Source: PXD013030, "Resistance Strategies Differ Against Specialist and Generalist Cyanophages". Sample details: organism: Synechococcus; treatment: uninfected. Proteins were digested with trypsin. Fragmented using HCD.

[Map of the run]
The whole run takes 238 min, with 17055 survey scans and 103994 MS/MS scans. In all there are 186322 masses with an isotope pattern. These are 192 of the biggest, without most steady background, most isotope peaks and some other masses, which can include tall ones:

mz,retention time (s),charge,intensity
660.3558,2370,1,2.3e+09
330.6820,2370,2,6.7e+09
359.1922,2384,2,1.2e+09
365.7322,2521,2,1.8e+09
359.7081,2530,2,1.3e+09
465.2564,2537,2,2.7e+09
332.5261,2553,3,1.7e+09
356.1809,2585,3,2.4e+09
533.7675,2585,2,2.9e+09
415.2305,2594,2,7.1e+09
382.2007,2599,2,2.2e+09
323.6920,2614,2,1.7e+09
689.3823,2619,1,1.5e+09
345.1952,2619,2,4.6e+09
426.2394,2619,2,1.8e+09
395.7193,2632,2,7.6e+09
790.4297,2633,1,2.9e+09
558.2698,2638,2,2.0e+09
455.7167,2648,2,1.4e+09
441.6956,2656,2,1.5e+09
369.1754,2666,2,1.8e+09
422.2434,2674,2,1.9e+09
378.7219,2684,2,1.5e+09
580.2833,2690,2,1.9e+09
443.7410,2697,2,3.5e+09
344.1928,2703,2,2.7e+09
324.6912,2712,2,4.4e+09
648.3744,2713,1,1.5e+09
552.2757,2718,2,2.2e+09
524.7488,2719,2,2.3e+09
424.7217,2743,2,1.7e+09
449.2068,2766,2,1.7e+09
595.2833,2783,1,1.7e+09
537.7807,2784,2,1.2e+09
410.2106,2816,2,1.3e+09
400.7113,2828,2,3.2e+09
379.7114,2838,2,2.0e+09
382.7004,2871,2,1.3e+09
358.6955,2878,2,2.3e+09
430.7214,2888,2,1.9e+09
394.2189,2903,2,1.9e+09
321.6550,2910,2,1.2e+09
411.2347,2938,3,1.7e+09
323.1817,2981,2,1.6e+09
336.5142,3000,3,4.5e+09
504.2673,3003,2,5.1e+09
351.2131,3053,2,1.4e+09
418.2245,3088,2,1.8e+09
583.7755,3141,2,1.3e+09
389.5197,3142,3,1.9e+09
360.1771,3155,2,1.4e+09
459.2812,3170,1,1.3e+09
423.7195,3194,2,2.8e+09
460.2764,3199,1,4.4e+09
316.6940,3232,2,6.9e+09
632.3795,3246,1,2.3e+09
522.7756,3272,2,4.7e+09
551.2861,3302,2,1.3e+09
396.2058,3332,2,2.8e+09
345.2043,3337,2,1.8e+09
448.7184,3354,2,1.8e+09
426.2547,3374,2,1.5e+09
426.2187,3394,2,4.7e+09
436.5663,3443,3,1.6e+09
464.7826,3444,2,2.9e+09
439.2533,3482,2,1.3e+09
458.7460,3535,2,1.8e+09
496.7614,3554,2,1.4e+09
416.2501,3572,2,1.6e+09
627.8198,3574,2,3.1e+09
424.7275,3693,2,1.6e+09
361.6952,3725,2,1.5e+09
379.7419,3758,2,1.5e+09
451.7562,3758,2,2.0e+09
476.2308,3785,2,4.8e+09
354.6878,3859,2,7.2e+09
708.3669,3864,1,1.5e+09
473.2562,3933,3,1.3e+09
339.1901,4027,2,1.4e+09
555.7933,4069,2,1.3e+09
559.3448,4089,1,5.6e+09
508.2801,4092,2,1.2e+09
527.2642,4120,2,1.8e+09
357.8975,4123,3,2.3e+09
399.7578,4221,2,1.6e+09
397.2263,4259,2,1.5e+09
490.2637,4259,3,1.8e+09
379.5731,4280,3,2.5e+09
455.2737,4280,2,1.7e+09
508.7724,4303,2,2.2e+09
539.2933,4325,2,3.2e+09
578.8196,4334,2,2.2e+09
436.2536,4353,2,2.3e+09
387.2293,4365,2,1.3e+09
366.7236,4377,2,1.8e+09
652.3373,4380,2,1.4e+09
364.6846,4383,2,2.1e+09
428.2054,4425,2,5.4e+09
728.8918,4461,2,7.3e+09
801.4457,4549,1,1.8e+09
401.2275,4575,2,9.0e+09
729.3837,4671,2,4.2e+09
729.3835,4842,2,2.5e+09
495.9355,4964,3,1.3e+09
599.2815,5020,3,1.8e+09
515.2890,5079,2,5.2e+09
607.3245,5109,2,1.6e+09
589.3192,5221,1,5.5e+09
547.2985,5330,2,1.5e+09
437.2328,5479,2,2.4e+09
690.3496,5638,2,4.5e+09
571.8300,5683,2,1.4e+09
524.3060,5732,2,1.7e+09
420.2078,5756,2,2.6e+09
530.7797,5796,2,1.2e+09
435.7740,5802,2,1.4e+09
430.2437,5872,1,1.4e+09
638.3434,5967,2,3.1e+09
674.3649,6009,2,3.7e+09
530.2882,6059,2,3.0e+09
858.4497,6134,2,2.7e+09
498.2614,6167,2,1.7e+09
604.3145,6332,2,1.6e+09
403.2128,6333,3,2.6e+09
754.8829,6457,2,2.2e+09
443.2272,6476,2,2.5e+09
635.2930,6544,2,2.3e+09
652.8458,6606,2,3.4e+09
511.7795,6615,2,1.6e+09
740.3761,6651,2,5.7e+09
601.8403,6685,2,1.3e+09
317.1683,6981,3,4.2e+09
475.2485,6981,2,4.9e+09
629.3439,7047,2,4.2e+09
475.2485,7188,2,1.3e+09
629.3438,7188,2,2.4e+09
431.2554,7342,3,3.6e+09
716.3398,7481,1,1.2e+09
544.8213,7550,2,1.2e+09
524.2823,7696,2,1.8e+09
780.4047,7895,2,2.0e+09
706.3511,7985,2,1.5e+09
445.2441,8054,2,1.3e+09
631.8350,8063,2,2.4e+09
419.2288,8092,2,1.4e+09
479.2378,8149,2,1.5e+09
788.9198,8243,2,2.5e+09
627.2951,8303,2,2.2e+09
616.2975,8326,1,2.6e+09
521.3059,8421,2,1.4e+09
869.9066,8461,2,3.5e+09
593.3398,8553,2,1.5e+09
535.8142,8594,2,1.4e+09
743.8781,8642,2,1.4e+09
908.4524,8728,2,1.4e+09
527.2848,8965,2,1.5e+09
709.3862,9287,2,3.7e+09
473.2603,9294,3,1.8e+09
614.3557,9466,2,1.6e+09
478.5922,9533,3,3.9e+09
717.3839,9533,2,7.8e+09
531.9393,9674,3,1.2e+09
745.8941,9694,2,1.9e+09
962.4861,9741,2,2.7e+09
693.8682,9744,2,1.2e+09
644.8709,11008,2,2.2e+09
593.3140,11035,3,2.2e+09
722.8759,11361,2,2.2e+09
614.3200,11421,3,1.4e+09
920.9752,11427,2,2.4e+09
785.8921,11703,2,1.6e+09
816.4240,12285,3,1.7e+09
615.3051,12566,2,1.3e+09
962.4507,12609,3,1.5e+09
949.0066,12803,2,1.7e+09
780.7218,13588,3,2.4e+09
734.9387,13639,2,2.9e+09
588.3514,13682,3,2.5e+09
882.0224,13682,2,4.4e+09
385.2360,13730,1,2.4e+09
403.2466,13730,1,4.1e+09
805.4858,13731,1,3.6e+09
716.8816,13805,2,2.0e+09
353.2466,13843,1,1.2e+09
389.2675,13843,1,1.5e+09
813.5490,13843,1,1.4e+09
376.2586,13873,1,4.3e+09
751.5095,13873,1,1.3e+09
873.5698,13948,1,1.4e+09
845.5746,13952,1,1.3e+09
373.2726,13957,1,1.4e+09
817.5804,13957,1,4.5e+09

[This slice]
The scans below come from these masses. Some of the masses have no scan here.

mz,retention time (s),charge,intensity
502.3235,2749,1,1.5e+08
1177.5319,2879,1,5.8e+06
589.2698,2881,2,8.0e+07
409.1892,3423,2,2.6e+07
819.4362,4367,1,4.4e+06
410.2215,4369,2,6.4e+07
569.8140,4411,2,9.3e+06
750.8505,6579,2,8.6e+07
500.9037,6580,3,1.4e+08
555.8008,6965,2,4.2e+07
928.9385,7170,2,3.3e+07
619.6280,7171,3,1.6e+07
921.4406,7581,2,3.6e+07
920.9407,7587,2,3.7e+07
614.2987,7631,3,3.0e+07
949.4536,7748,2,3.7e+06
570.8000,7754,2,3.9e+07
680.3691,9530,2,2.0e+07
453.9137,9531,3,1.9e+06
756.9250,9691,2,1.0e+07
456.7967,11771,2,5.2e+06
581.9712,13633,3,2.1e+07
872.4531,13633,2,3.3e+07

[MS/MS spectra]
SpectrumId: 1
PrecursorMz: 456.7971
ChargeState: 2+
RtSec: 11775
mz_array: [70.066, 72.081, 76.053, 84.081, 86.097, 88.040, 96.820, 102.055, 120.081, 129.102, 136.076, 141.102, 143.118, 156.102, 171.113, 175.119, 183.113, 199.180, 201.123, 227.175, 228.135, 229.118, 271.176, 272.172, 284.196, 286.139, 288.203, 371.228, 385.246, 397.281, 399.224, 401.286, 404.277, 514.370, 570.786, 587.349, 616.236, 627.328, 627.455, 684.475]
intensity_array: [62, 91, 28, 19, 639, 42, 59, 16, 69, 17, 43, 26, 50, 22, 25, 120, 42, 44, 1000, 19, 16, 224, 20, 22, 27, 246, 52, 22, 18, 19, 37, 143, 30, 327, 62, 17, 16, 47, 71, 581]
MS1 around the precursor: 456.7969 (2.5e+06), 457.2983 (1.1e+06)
Suggested sequence: DLGLLLLR
Probability correct: 99%
Fragment ions: Imm-L/I 86.10, a1 88.04, internal-LG-CO 143.12, internal-LG 171.11, y1 175.12, internal-LL-CO 199.18, a2 201.12, internal-LL 227.18, b2 229.12, y2-NH3 271.18, internal-LGL 284.20, b3 286.14, y2 288.20, a4 371.23, internal-LGLL 397.28, b4 399.22, y3 401.29, y4 514.37, y5 627.46, y6 684.48

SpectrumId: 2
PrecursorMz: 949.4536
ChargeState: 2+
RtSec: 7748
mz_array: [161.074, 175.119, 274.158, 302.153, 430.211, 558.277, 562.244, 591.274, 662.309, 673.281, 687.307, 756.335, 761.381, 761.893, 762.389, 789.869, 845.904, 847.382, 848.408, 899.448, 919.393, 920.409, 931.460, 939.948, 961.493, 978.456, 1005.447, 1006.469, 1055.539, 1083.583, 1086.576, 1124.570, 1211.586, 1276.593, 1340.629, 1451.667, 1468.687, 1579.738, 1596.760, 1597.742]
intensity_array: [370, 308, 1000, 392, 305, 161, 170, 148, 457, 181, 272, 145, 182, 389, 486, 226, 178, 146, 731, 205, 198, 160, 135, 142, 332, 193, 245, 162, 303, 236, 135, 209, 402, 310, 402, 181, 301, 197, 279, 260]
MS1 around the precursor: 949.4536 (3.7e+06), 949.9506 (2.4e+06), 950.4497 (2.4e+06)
Suggested sequence: [+57.0215]-MIQQESYLSVADNSGAK
Probability correct: 55%
Lower-ranked matches: M[+57.0215]IQQESYLSVADNSGAK (15%); another sequence or form (30%)
Fragment ions, taking the likeliest candidate: a1 161.07, a2 274.16, b2 302.15, b3 430.21, y6 591.27, y7 662.31, b5 687.31, b6-H2O 756.34, y8 761.38, y15-H2O 2+ 789.87, y9 848.41, b7-H2O 919.39, y10 961.49, y12 1211.59, y13 1340.63, y14-NH3 1451.67, y14 1468.69, y15 1596.76

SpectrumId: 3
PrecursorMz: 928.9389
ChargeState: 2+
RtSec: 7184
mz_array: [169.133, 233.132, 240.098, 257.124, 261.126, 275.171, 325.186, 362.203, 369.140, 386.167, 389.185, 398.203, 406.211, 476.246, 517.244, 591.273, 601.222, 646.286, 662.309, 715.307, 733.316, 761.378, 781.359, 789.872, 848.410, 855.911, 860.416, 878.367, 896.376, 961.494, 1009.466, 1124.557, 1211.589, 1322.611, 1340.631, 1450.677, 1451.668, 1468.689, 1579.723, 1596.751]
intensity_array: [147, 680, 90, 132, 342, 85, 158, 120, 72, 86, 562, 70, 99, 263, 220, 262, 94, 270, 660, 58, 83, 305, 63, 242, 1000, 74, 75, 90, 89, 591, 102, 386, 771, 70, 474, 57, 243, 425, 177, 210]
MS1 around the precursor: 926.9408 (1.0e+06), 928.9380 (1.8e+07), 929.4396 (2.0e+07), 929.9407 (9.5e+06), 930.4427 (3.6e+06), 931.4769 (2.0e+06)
Suggested sequence: M[+15.9949]IQQESYLSVADNSGAK
Probability correct: 99%
Fragment ions: a2 233.13, internal-QQ 257.12, b2 261.13, y3 275.17, b3-CH4SO 325.19, y4 362.20, internal-QQE 386.17, b3 389.19, y5 476.25, b4 517.24, y6 591.27, b5 646.29, y7 662.31, b6-H2O 715.31, b6 733.32, y8 761.38, y15-H2O 2+ 789.87, y9 848.41, b7-H2O 878.37, b7 896.38, y10 961.49, b8 1009.47, y11 1124.56, y12 1211.59, y13-H2O 1322.61, y13 1340.63, y14-H2O 1450.68, y14-NH3 1451.67, y14 1468.69, y15-NH3 1579.72, y15 1596.75

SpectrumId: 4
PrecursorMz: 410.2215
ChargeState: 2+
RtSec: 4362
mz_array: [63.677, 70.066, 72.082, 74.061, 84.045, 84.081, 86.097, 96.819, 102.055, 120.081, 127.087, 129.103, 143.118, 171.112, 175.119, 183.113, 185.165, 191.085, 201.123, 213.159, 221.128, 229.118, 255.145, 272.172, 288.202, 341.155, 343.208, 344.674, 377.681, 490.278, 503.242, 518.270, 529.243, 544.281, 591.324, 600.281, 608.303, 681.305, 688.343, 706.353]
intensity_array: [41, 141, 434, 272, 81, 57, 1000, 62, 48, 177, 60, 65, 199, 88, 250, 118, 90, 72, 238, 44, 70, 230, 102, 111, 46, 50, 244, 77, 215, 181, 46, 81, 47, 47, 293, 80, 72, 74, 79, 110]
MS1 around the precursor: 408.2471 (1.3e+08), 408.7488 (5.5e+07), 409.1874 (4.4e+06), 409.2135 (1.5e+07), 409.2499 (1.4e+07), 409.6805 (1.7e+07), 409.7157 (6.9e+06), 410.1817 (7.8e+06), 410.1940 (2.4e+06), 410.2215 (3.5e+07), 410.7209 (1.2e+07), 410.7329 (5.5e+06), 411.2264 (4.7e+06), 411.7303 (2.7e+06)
Suggested sequence: LDTFAPR
Probability correct: 99%
Fragment ions: Imm-P 70.07, Imm-T 74.06, Imm-L/I 86.10, Imm-F 120.08, y1 175.12, a2 201.12, b2 229.12, y2-NH3 255.15, y2 272.17, y3 343.21, y6-H2O 2+ 344.67, y4 490.28, y5 591.32, y6-H2O 688.34, y6 706.35

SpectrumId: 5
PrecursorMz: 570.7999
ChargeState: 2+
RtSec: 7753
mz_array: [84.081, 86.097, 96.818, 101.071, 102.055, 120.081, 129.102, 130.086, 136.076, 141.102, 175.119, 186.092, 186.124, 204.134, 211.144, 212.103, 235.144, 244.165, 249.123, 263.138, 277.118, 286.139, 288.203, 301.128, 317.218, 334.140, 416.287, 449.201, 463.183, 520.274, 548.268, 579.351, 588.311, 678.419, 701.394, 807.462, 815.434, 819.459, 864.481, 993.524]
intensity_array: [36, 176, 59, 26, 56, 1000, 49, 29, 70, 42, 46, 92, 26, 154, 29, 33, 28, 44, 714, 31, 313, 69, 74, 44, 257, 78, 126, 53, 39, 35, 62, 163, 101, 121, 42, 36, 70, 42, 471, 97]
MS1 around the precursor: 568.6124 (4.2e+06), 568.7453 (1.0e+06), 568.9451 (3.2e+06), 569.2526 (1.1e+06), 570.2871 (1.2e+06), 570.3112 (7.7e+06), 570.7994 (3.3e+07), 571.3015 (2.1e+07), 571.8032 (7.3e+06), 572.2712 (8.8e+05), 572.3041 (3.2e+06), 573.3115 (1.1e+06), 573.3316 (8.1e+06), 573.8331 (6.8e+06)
Suggested sequence: no reliable match

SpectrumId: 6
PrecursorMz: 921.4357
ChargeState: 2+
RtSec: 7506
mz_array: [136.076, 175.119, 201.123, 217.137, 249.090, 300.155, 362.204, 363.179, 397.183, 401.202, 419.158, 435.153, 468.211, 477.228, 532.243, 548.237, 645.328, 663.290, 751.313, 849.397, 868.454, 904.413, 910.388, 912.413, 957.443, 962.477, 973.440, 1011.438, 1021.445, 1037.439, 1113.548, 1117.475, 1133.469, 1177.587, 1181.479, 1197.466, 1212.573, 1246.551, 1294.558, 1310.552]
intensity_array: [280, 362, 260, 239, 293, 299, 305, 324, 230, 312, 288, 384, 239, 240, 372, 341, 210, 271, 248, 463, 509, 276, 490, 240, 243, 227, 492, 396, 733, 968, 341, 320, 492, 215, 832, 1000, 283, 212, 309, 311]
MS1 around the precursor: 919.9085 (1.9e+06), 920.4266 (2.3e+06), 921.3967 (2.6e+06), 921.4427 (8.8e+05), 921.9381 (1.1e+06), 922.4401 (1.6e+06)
Suggested sequence: MIQQESYLSVADN[+0.9840]SGAK
Probability correct: 85%
Lower-ranked matches: another sequence or form (15%)
Fragment ions: Imm-Y 136.08, y2-NH3 201.12, a2 217.14, y4 362.20, y5 477.23, y7 663.29, y9 849.40, precursor-H2O 2+ 912.41, y10 962.48, y12 1212.57

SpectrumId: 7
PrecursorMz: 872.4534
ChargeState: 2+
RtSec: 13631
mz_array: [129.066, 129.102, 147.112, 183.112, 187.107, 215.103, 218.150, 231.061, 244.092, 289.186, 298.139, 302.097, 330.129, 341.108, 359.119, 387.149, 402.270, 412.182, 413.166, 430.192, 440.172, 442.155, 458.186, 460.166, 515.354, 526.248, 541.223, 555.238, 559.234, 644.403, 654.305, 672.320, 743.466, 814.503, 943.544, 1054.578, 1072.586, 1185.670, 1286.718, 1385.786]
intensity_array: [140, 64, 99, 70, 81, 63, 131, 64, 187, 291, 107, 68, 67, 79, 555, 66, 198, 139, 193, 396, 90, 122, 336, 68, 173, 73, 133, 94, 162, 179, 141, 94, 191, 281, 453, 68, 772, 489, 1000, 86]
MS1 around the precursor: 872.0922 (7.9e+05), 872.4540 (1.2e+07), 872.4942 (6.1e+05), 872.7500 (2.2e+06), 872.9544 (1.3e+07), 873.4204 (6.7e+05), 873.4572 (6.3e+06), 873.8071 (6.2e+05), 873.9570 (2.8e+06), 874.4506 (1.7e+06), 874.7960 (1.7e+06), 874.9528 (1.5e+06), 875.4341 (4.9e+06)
Suggested sequence: GADDVTLEEAVELLAAK
Probability correct: 99%
Fragment ions: b2 129.07, y1-H2O 129.10, y1 147.11, internal-DV-CO 187.11, internal-DV 215.10, y2 218.15, internal-DD 231.06, b3 244.09, y3 289.19, internal-ADD 302.10, internal-DDV 330.13, b4-H2O 341.11, b4 359.12, y4 402.27, a5 430.19, b5-H2O 440.17, b5 458.19, y5 515.35, b6-H2O 541.22, b6 559.23, b7-H2O 654.31, b7 672.32, y7 743.47, y8 814.50, y9 943.54, y10-H2O 1054.58, y10 1072.59, y11 1185.67, y12 1286.72, y13 1385.79

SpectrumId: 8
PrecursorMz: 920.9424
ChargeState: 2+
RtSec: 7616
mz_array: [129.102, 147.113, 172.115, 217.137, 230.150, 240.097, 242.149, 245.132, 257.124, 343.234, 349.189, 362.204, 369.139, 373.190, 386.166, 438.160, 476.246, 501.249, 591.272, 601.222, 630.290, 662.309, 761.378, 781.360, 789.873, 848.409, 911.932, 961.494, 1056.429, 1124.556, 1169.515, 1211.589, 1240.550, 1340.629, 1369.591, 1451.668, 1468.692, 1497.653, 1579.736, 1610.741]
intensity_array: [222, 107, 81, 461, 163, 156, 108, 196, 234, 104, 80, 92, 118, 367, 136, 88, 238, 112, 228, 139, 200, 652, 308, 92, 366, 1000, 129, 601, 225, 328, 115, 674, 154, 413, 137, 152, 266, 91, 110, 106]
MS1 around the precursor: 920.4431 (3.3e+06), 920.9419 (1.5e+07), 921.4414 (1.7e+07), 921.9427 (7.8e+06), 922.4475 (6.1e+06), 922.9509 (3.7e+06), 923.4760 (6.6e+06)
Compared with scan 6, the neutral mass is about 0.99 Da lighter. The peaks in common include that scan's y4. Moved by the same mass: that scan's y5 to 476.25, y7 to 662.31, y9 to 848.41, y10 to 961.49, y12 to 1211.59.
Suggested sequence: MIQQESYLSVADNSGAK
Probability correct: 99%
Fragment ions: y1-H2O 129.10, y1 147.11, a2 217.14, internal-IQ 242.15, b2 245.13, internal-QQ 257.12, y4 362.20, b3 373.19, internal-QQE 386.17, y5 476.25, b4 501.25, y6 591.27, b5 630.29, y7 662.31, y8 761.38, y15-H2O 2+ 789.87, y9 848.41, precursor-H2O 2+ 911.93, y10 961.49, y11 1124.56, y12 1211.59, y13 1340.63, y14-NH3 1451.67, y14 1468.69

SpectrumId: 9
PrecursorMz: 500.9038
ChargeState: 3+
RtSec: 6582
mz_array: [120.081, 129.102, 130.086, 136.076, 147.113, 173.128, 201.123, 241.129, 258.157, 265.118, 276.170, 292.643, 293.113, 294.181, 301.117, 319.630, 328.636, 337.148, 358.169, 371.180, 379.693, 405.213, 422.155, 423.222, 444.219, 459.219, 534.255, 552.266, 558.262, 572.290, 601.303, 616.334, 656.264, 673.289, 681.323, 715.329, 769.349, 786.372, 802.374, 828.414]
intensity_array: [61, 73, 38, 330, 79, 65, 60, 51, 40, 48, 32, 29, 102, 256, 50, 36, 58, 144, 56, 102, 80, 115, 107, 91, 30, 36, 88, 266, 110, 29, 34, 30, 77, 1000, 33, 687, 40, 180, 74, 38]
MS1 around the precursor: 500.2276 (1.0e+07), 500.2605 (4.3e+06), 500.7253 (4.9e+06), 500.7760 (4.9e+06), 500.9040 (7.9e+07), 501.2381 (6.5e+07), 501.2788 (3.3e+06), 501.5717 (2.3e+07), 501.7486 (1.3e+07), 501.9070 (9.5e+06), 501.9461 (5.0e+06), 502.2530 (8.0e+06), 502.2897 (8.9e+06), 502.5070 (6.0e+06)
Suggested sequence: TREGNDLYEEFK
Probability correct: 99%
Fragment ions: Imm-F 120.08, y1-H2O 129.10, y1-NH3 130.09, Imm-Y 136.08, y1 147.11, b2-NH3 241.13, b2 258.16, internal-YE-CO 265.12, y2-H2O 276.17, internal-YE 293.11, y2 294.18, b6-NH3 2+ 328.64, b6 2+ 337.15, y5 2+ 358.17, y3-H2O 405.21, internal-YEE 422.16, y3 423.22, b4 444.22, y4-H2O 534.26, y4 552.27, b5 558.26, b6-NH3 656.26, b6 673.29, y5 715.33, b7-NH3 769.35, b7 786.37, y6 828.41

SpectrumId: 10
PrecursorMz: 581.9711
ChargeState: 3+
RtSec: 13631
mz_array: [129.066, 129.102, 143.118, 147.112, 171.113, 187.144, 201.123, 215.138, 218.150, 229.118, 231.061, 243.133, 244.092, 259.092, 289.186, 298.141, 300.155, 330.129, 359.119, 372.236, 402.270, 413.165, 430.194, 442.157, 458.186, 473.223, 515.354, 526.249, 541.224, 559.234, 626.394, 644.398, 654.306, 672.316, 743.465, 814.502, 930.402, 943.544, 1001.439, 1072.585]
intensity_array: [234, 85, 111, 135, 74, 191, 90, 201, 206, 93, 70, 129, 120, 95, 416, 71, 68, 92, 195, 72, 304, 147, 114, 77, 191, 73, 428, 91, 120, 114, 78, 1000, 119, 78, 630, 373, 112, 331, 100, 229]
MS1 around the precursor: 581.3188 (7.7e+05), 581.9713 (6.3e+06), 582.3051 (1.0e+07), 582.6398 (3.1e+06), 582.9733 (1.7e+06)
The same neutral mass as scan 7, at another charge and at about the same time. Shared peaks include scan 7's y2, y3, y4, y5, y7, y8, y9 and y10.
Suggested sequence: GADDVTLEEAVELLAAK
Probability correct: 99%
Fragment ions: b2 129.07, y1-H2O 129.10, internal-AV-CO 143.12, y1 147.11, internal-AV 171.11, internal-TL-CO 187.14, y2-NH3 201.12, internal-TL 215.14, y2 218.15, internal-VE 229.12, internal-DD 231.06, internal-LE 243.13, b3 244.09, internal-EE 259.09, y3 289.19, internal-EAV 300.16, internal-DDV 330.13, b4 359.12, y7 2+ 372.24, y4 402.27, a5 430.19, b5 458.19, internal-TLEE 473.22, y5 515.35, b6-H2O 541.22, b6 559.23, y6 644.40, b7-H2O 654.31, b7 672.32, y7 743.47, y8 814.50, b9 930.40, y9 943.54, b10 1001.44, y10 1072.59

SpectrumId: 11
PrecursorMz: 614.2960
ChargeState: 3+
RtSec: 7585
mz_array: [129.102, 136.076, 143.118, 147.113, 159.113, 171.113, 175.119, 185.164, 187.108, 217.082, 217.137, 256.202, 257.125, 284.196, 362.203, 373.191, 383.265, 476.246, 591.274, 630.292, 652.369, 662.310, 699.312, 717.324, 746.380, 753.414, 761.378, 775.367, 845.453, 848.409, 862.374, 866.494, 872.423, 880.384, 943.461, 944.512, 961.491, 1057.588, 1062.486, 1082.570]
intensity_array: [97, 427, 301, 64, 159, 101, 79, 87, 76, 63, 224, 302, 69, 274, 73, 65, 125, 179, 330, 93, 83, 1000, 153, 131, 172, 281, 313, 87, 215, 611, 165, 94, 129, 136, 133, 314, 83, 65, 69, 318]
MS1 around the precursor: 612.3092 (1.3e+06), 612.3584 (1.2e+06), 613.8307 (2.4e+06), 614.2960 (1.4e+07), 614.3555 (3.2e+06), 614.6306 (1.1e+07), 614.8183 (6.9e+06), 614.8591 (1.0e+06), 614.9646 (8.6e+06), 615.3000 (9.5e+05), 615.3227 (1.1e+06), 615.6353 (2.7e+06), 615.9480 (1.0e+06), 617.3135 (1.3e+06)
Same neutral mass as scan 8, at another charge. Recurring here: scan 8's y1, y4, y5, y6, y7, y8, y9 and y10.
Suggested sequence: MIQQESYLSVADNSGAK
Probability correct: 99%
Fragment ions: y1-H2O 129.10, Imm-Y 136.08, internal-VA-CO 143.12, y1 147.11, internal-SV-CO 159.11, internal-VA 171.11, internal-SV 187.11, internal-ES 217.08, a2 217.14, internal-QQ 257.13, y4 362.20, b3 373.19, y5 476.25, y6 591.27, b5 630.29, y7 662.31, b6-H2O 699.31, b6 717.32, y8 761.38, y9 848.41, b7-H2O 862.37, b7 880.38, y10 961.49, b9-H2O 1062.49

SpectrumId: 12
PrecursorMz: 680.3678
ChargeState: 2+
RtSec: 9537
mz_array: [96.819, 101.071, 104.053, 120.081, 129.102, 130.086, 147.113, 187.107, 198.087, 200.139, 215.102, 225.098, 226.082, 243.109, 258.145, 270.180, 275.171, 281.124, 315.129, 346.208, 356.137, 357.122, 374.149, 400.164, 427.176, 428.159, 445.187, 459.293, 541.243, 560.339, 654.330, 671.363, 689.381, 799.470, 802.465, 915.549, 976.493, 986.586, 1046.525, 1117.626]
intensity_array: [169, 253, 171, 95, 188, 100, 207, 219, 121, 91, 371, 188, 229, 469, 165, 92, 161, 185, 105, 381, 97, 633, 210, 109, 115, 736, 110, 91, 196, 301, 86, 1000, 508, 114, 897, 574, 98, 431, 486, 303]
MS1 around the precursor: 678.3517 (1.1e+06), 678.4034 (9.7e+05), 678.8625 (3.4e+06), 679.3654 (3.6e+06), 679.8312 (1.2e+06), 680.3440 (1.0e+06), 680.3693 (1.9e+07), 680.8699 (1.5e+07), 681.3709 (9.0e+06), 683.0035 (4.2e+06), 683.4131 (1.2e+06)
Suggested sequence: QNMALLETIAQK
Probability correct: 99%
Fragment ions: a1 101.07, Imm-M 104.05, y1-H2O 129.10, y1-NH3 130.09, y1 147.11, b2-H2O 225.10, b2-NH3 226.08, b2 243.11, y2-NH3 258.15, y2 275.17, y3 346.21, b3-H2O 356.14, b3-NH3 357.12, b3 374.15, b4-H2O 427.18, b4-NH3 428.16, b4 445.19, y4 459.29, b5-NH3 541.24, y5 560.34, b6-NH3 654.33, y6 689.38, y7 802.47, y8 915.55, y9 986.59, y10 1117.63

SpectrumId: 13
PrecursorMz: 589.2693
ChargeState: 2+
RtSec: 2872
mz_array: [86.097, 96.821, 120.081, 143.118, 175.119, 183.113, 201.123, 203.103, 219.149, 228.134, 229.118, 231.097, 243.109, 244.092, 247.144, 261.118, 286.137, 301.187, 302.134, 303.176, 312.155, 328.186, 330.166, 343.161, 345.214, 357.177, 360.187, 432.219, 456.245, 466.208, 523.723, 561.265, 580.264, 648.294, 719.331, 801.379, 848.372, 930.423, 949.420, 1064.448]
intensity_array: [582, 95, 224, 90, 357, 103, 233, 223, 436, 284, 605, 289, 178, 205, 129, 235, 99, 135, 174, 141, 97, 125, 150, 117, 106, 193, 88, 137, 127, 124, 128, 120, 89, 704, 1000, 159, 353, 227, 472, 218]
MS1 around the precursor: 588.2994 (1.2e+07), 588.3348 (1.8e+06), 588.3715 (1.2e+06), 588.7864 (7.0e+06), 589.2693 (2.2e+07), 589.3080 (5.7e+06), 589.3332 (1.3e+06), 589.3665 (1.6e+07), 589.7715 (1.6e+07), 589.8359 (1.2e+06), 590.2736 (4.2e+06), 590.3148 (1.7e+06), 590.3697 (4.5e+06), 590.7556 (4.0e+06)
Suggested sequence: LDTEASEEQR
Probability correct: 99%
Fragment ions: Imm-L/I 86.10, y1 175.12, a2 201.12, internal-TE-CO 203.10, b2 229.12, internal-TE 231.10, internal-TEA 302.13, y2 303.18, b3-H2O 312.16, b3 330.17, y3 432.22, y8-H2O 2+ 466.21, y9-H2O 2+ 523.72, y4 561.27, precursor-H2O 2+ 580.26, y5 648.29, y6 719.33, y7 848.37, y8 949.42, y9 1064.45

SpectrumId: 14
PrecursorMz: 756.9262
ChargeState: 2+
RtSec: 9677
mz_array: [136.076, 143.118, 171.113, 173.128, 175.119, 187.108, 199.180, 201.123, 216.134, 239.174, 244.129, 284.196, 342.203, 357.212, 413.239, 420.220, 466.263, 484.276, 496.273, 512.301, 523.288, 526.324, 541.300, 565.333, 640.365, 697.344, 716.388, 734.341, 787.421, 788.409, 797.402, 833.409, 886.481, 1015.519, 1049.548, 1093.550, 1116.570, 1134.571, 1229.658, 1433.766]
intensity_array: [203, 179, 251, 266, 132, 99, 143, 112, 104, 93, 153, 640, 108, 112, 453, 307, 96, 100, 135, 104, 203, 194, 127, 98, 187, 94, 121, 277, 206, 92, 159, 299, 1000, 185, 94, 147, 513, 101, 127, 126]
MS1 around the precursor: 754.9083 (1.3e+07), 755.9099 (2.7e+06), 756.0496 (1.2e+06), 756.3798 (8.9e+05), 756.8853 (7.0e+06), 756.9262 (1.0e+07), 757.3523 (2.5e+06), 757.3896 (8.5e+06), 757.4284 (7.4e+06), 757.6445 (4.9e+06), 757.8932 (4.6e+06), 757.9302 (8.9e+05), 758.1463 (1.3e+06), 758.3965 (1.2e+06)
Suggested sequence: GILITEPAMQQLAK
Probability correct: 90%
Fragment ions: a2 143.12, b2 171.11, y2-NH3 201.12, b3 284.20, y8 886.48, y9 1015.52, y10 1116.57, y11 1229.66

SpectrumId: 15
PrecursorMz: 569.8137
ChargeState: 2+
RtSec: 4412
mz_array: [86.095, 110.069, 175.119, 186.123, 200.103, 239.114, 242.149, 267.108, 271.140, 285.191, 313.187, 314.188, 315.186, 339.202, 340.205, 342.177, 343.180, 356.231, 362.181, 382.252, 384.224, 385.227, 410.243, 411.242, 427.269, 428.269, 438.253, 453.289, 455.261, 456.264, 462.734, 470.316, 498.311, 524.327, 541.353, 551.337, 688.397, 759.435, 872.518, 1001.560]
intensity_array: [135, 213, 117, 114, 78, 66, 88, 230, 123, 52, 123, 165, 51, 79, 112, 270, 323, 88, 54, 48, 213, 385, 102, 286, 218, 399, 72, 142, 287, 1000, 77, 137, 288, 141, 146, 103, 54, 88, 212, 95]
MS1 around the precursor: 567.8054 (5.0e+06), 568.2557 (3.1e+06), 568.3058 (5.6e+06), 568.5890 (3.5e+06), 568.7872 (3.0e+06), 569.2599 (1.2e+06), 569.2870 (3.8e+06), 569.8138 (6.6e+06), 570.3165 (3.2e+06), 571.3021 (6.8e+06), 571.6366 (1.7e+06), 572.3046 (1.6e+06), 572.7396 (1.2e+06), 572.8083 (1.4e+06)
Suggested sequence: HELATVVVDR
Probability correct: 99%
Fragment ions: Imm-L/I 86.10, Imm-H 110.07, y1 175.12, a2 239.11, b2 267.11, b3-H2O 362.18, y6 688.40, y7 759.44, y8 872.52, y9 1001.56

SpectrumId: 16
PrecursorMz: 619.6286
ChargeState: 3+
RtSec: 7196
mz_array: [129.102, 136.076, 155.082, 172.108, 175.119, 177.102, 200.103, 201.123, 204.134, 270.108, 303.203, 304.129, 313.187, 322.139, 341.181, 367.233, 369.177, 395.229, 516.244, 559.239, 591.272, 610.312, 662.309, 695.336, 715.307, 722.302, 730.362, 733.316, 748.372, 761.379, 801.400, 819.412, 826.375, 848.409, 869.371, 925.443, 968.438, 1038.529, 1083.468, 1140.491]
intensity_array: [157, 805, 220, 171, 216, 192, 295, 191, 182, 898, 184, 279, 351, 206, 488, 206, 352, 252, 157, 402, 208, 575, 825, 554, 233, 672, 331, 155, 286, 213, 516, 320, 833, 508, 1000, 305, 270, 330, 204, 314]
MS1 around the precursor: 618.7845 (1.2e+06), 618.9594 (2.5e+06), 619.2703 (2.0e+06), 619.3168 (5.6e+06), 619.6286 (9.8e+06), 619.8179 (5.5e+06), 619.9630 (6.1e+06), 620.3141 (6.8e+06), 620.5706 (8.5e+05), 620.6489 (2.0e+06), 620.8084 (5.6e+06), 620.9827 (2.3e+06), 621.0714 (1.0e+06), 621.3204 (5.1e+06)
The same neutral mass as scan 3, at another charge and at about the same time. Recurring here: that scan's b6, y6, y7, y8 and y9.
Suggested sequence: M[+15.9949]IQQESYLSVADNSGAK
Probability correct: 90%
Fragment ions: y1-H2O 129.10, Imm-Y 136.08, y2-NH3 201.12, y6 591.27, y7 662.31, b6-H2O 715.31, b6 733.32, y8 761.38, y9 848.41
Looks chimeric with: QALVMGYGDVGK (2+), giving b2 200.10, y2 204.13, y3 303.20, b3 313.19, y7 695.34, y8 826.38, y9 925.44, y10 1038.53

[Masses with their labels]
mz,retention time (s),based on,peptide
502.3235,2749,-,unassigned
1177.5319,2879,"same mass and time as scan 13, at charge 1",LDTEASEEQR
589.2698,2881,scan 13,LDTEASEEQR
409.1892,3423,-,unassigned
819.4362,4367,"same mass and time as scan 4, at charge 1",LDTFAPR
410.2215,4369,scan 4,LDTFAPR
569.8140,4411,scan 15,HELATVVVDR
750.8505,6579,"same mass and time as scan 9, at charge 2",TREGNDLYEEFK
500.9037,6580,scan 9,TREGNDLYEEFK
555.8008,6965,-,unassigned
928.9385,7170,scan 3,M[+15.9949]IQQESYLSVADNSGAK
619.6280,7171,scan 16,M[+15.9949]IQQESYLSVADNSGAK
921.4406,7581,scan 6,MIQQESYLSVADN[+0.9840]SGAK
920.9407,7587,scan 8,MIQQESYLSVADNSGAK
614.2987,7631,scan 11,MIQQESYLSVADNSGAK
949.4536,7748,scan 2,[+57.0215]-MIQQESYLSVADNSGAK (uncertain)
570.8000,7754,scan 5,unassigned
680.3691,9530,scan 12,QNMALLETIAQK
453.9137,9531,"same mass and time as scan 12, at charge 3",QNMALLETIAQK
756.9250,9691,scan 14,GILITEPAMQQLAK
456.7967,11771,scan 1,DLGLLLLR
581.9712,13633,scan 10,GADDVTLEEAVELLAAK
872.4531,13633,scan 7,GADDVTLEEAVELLAAK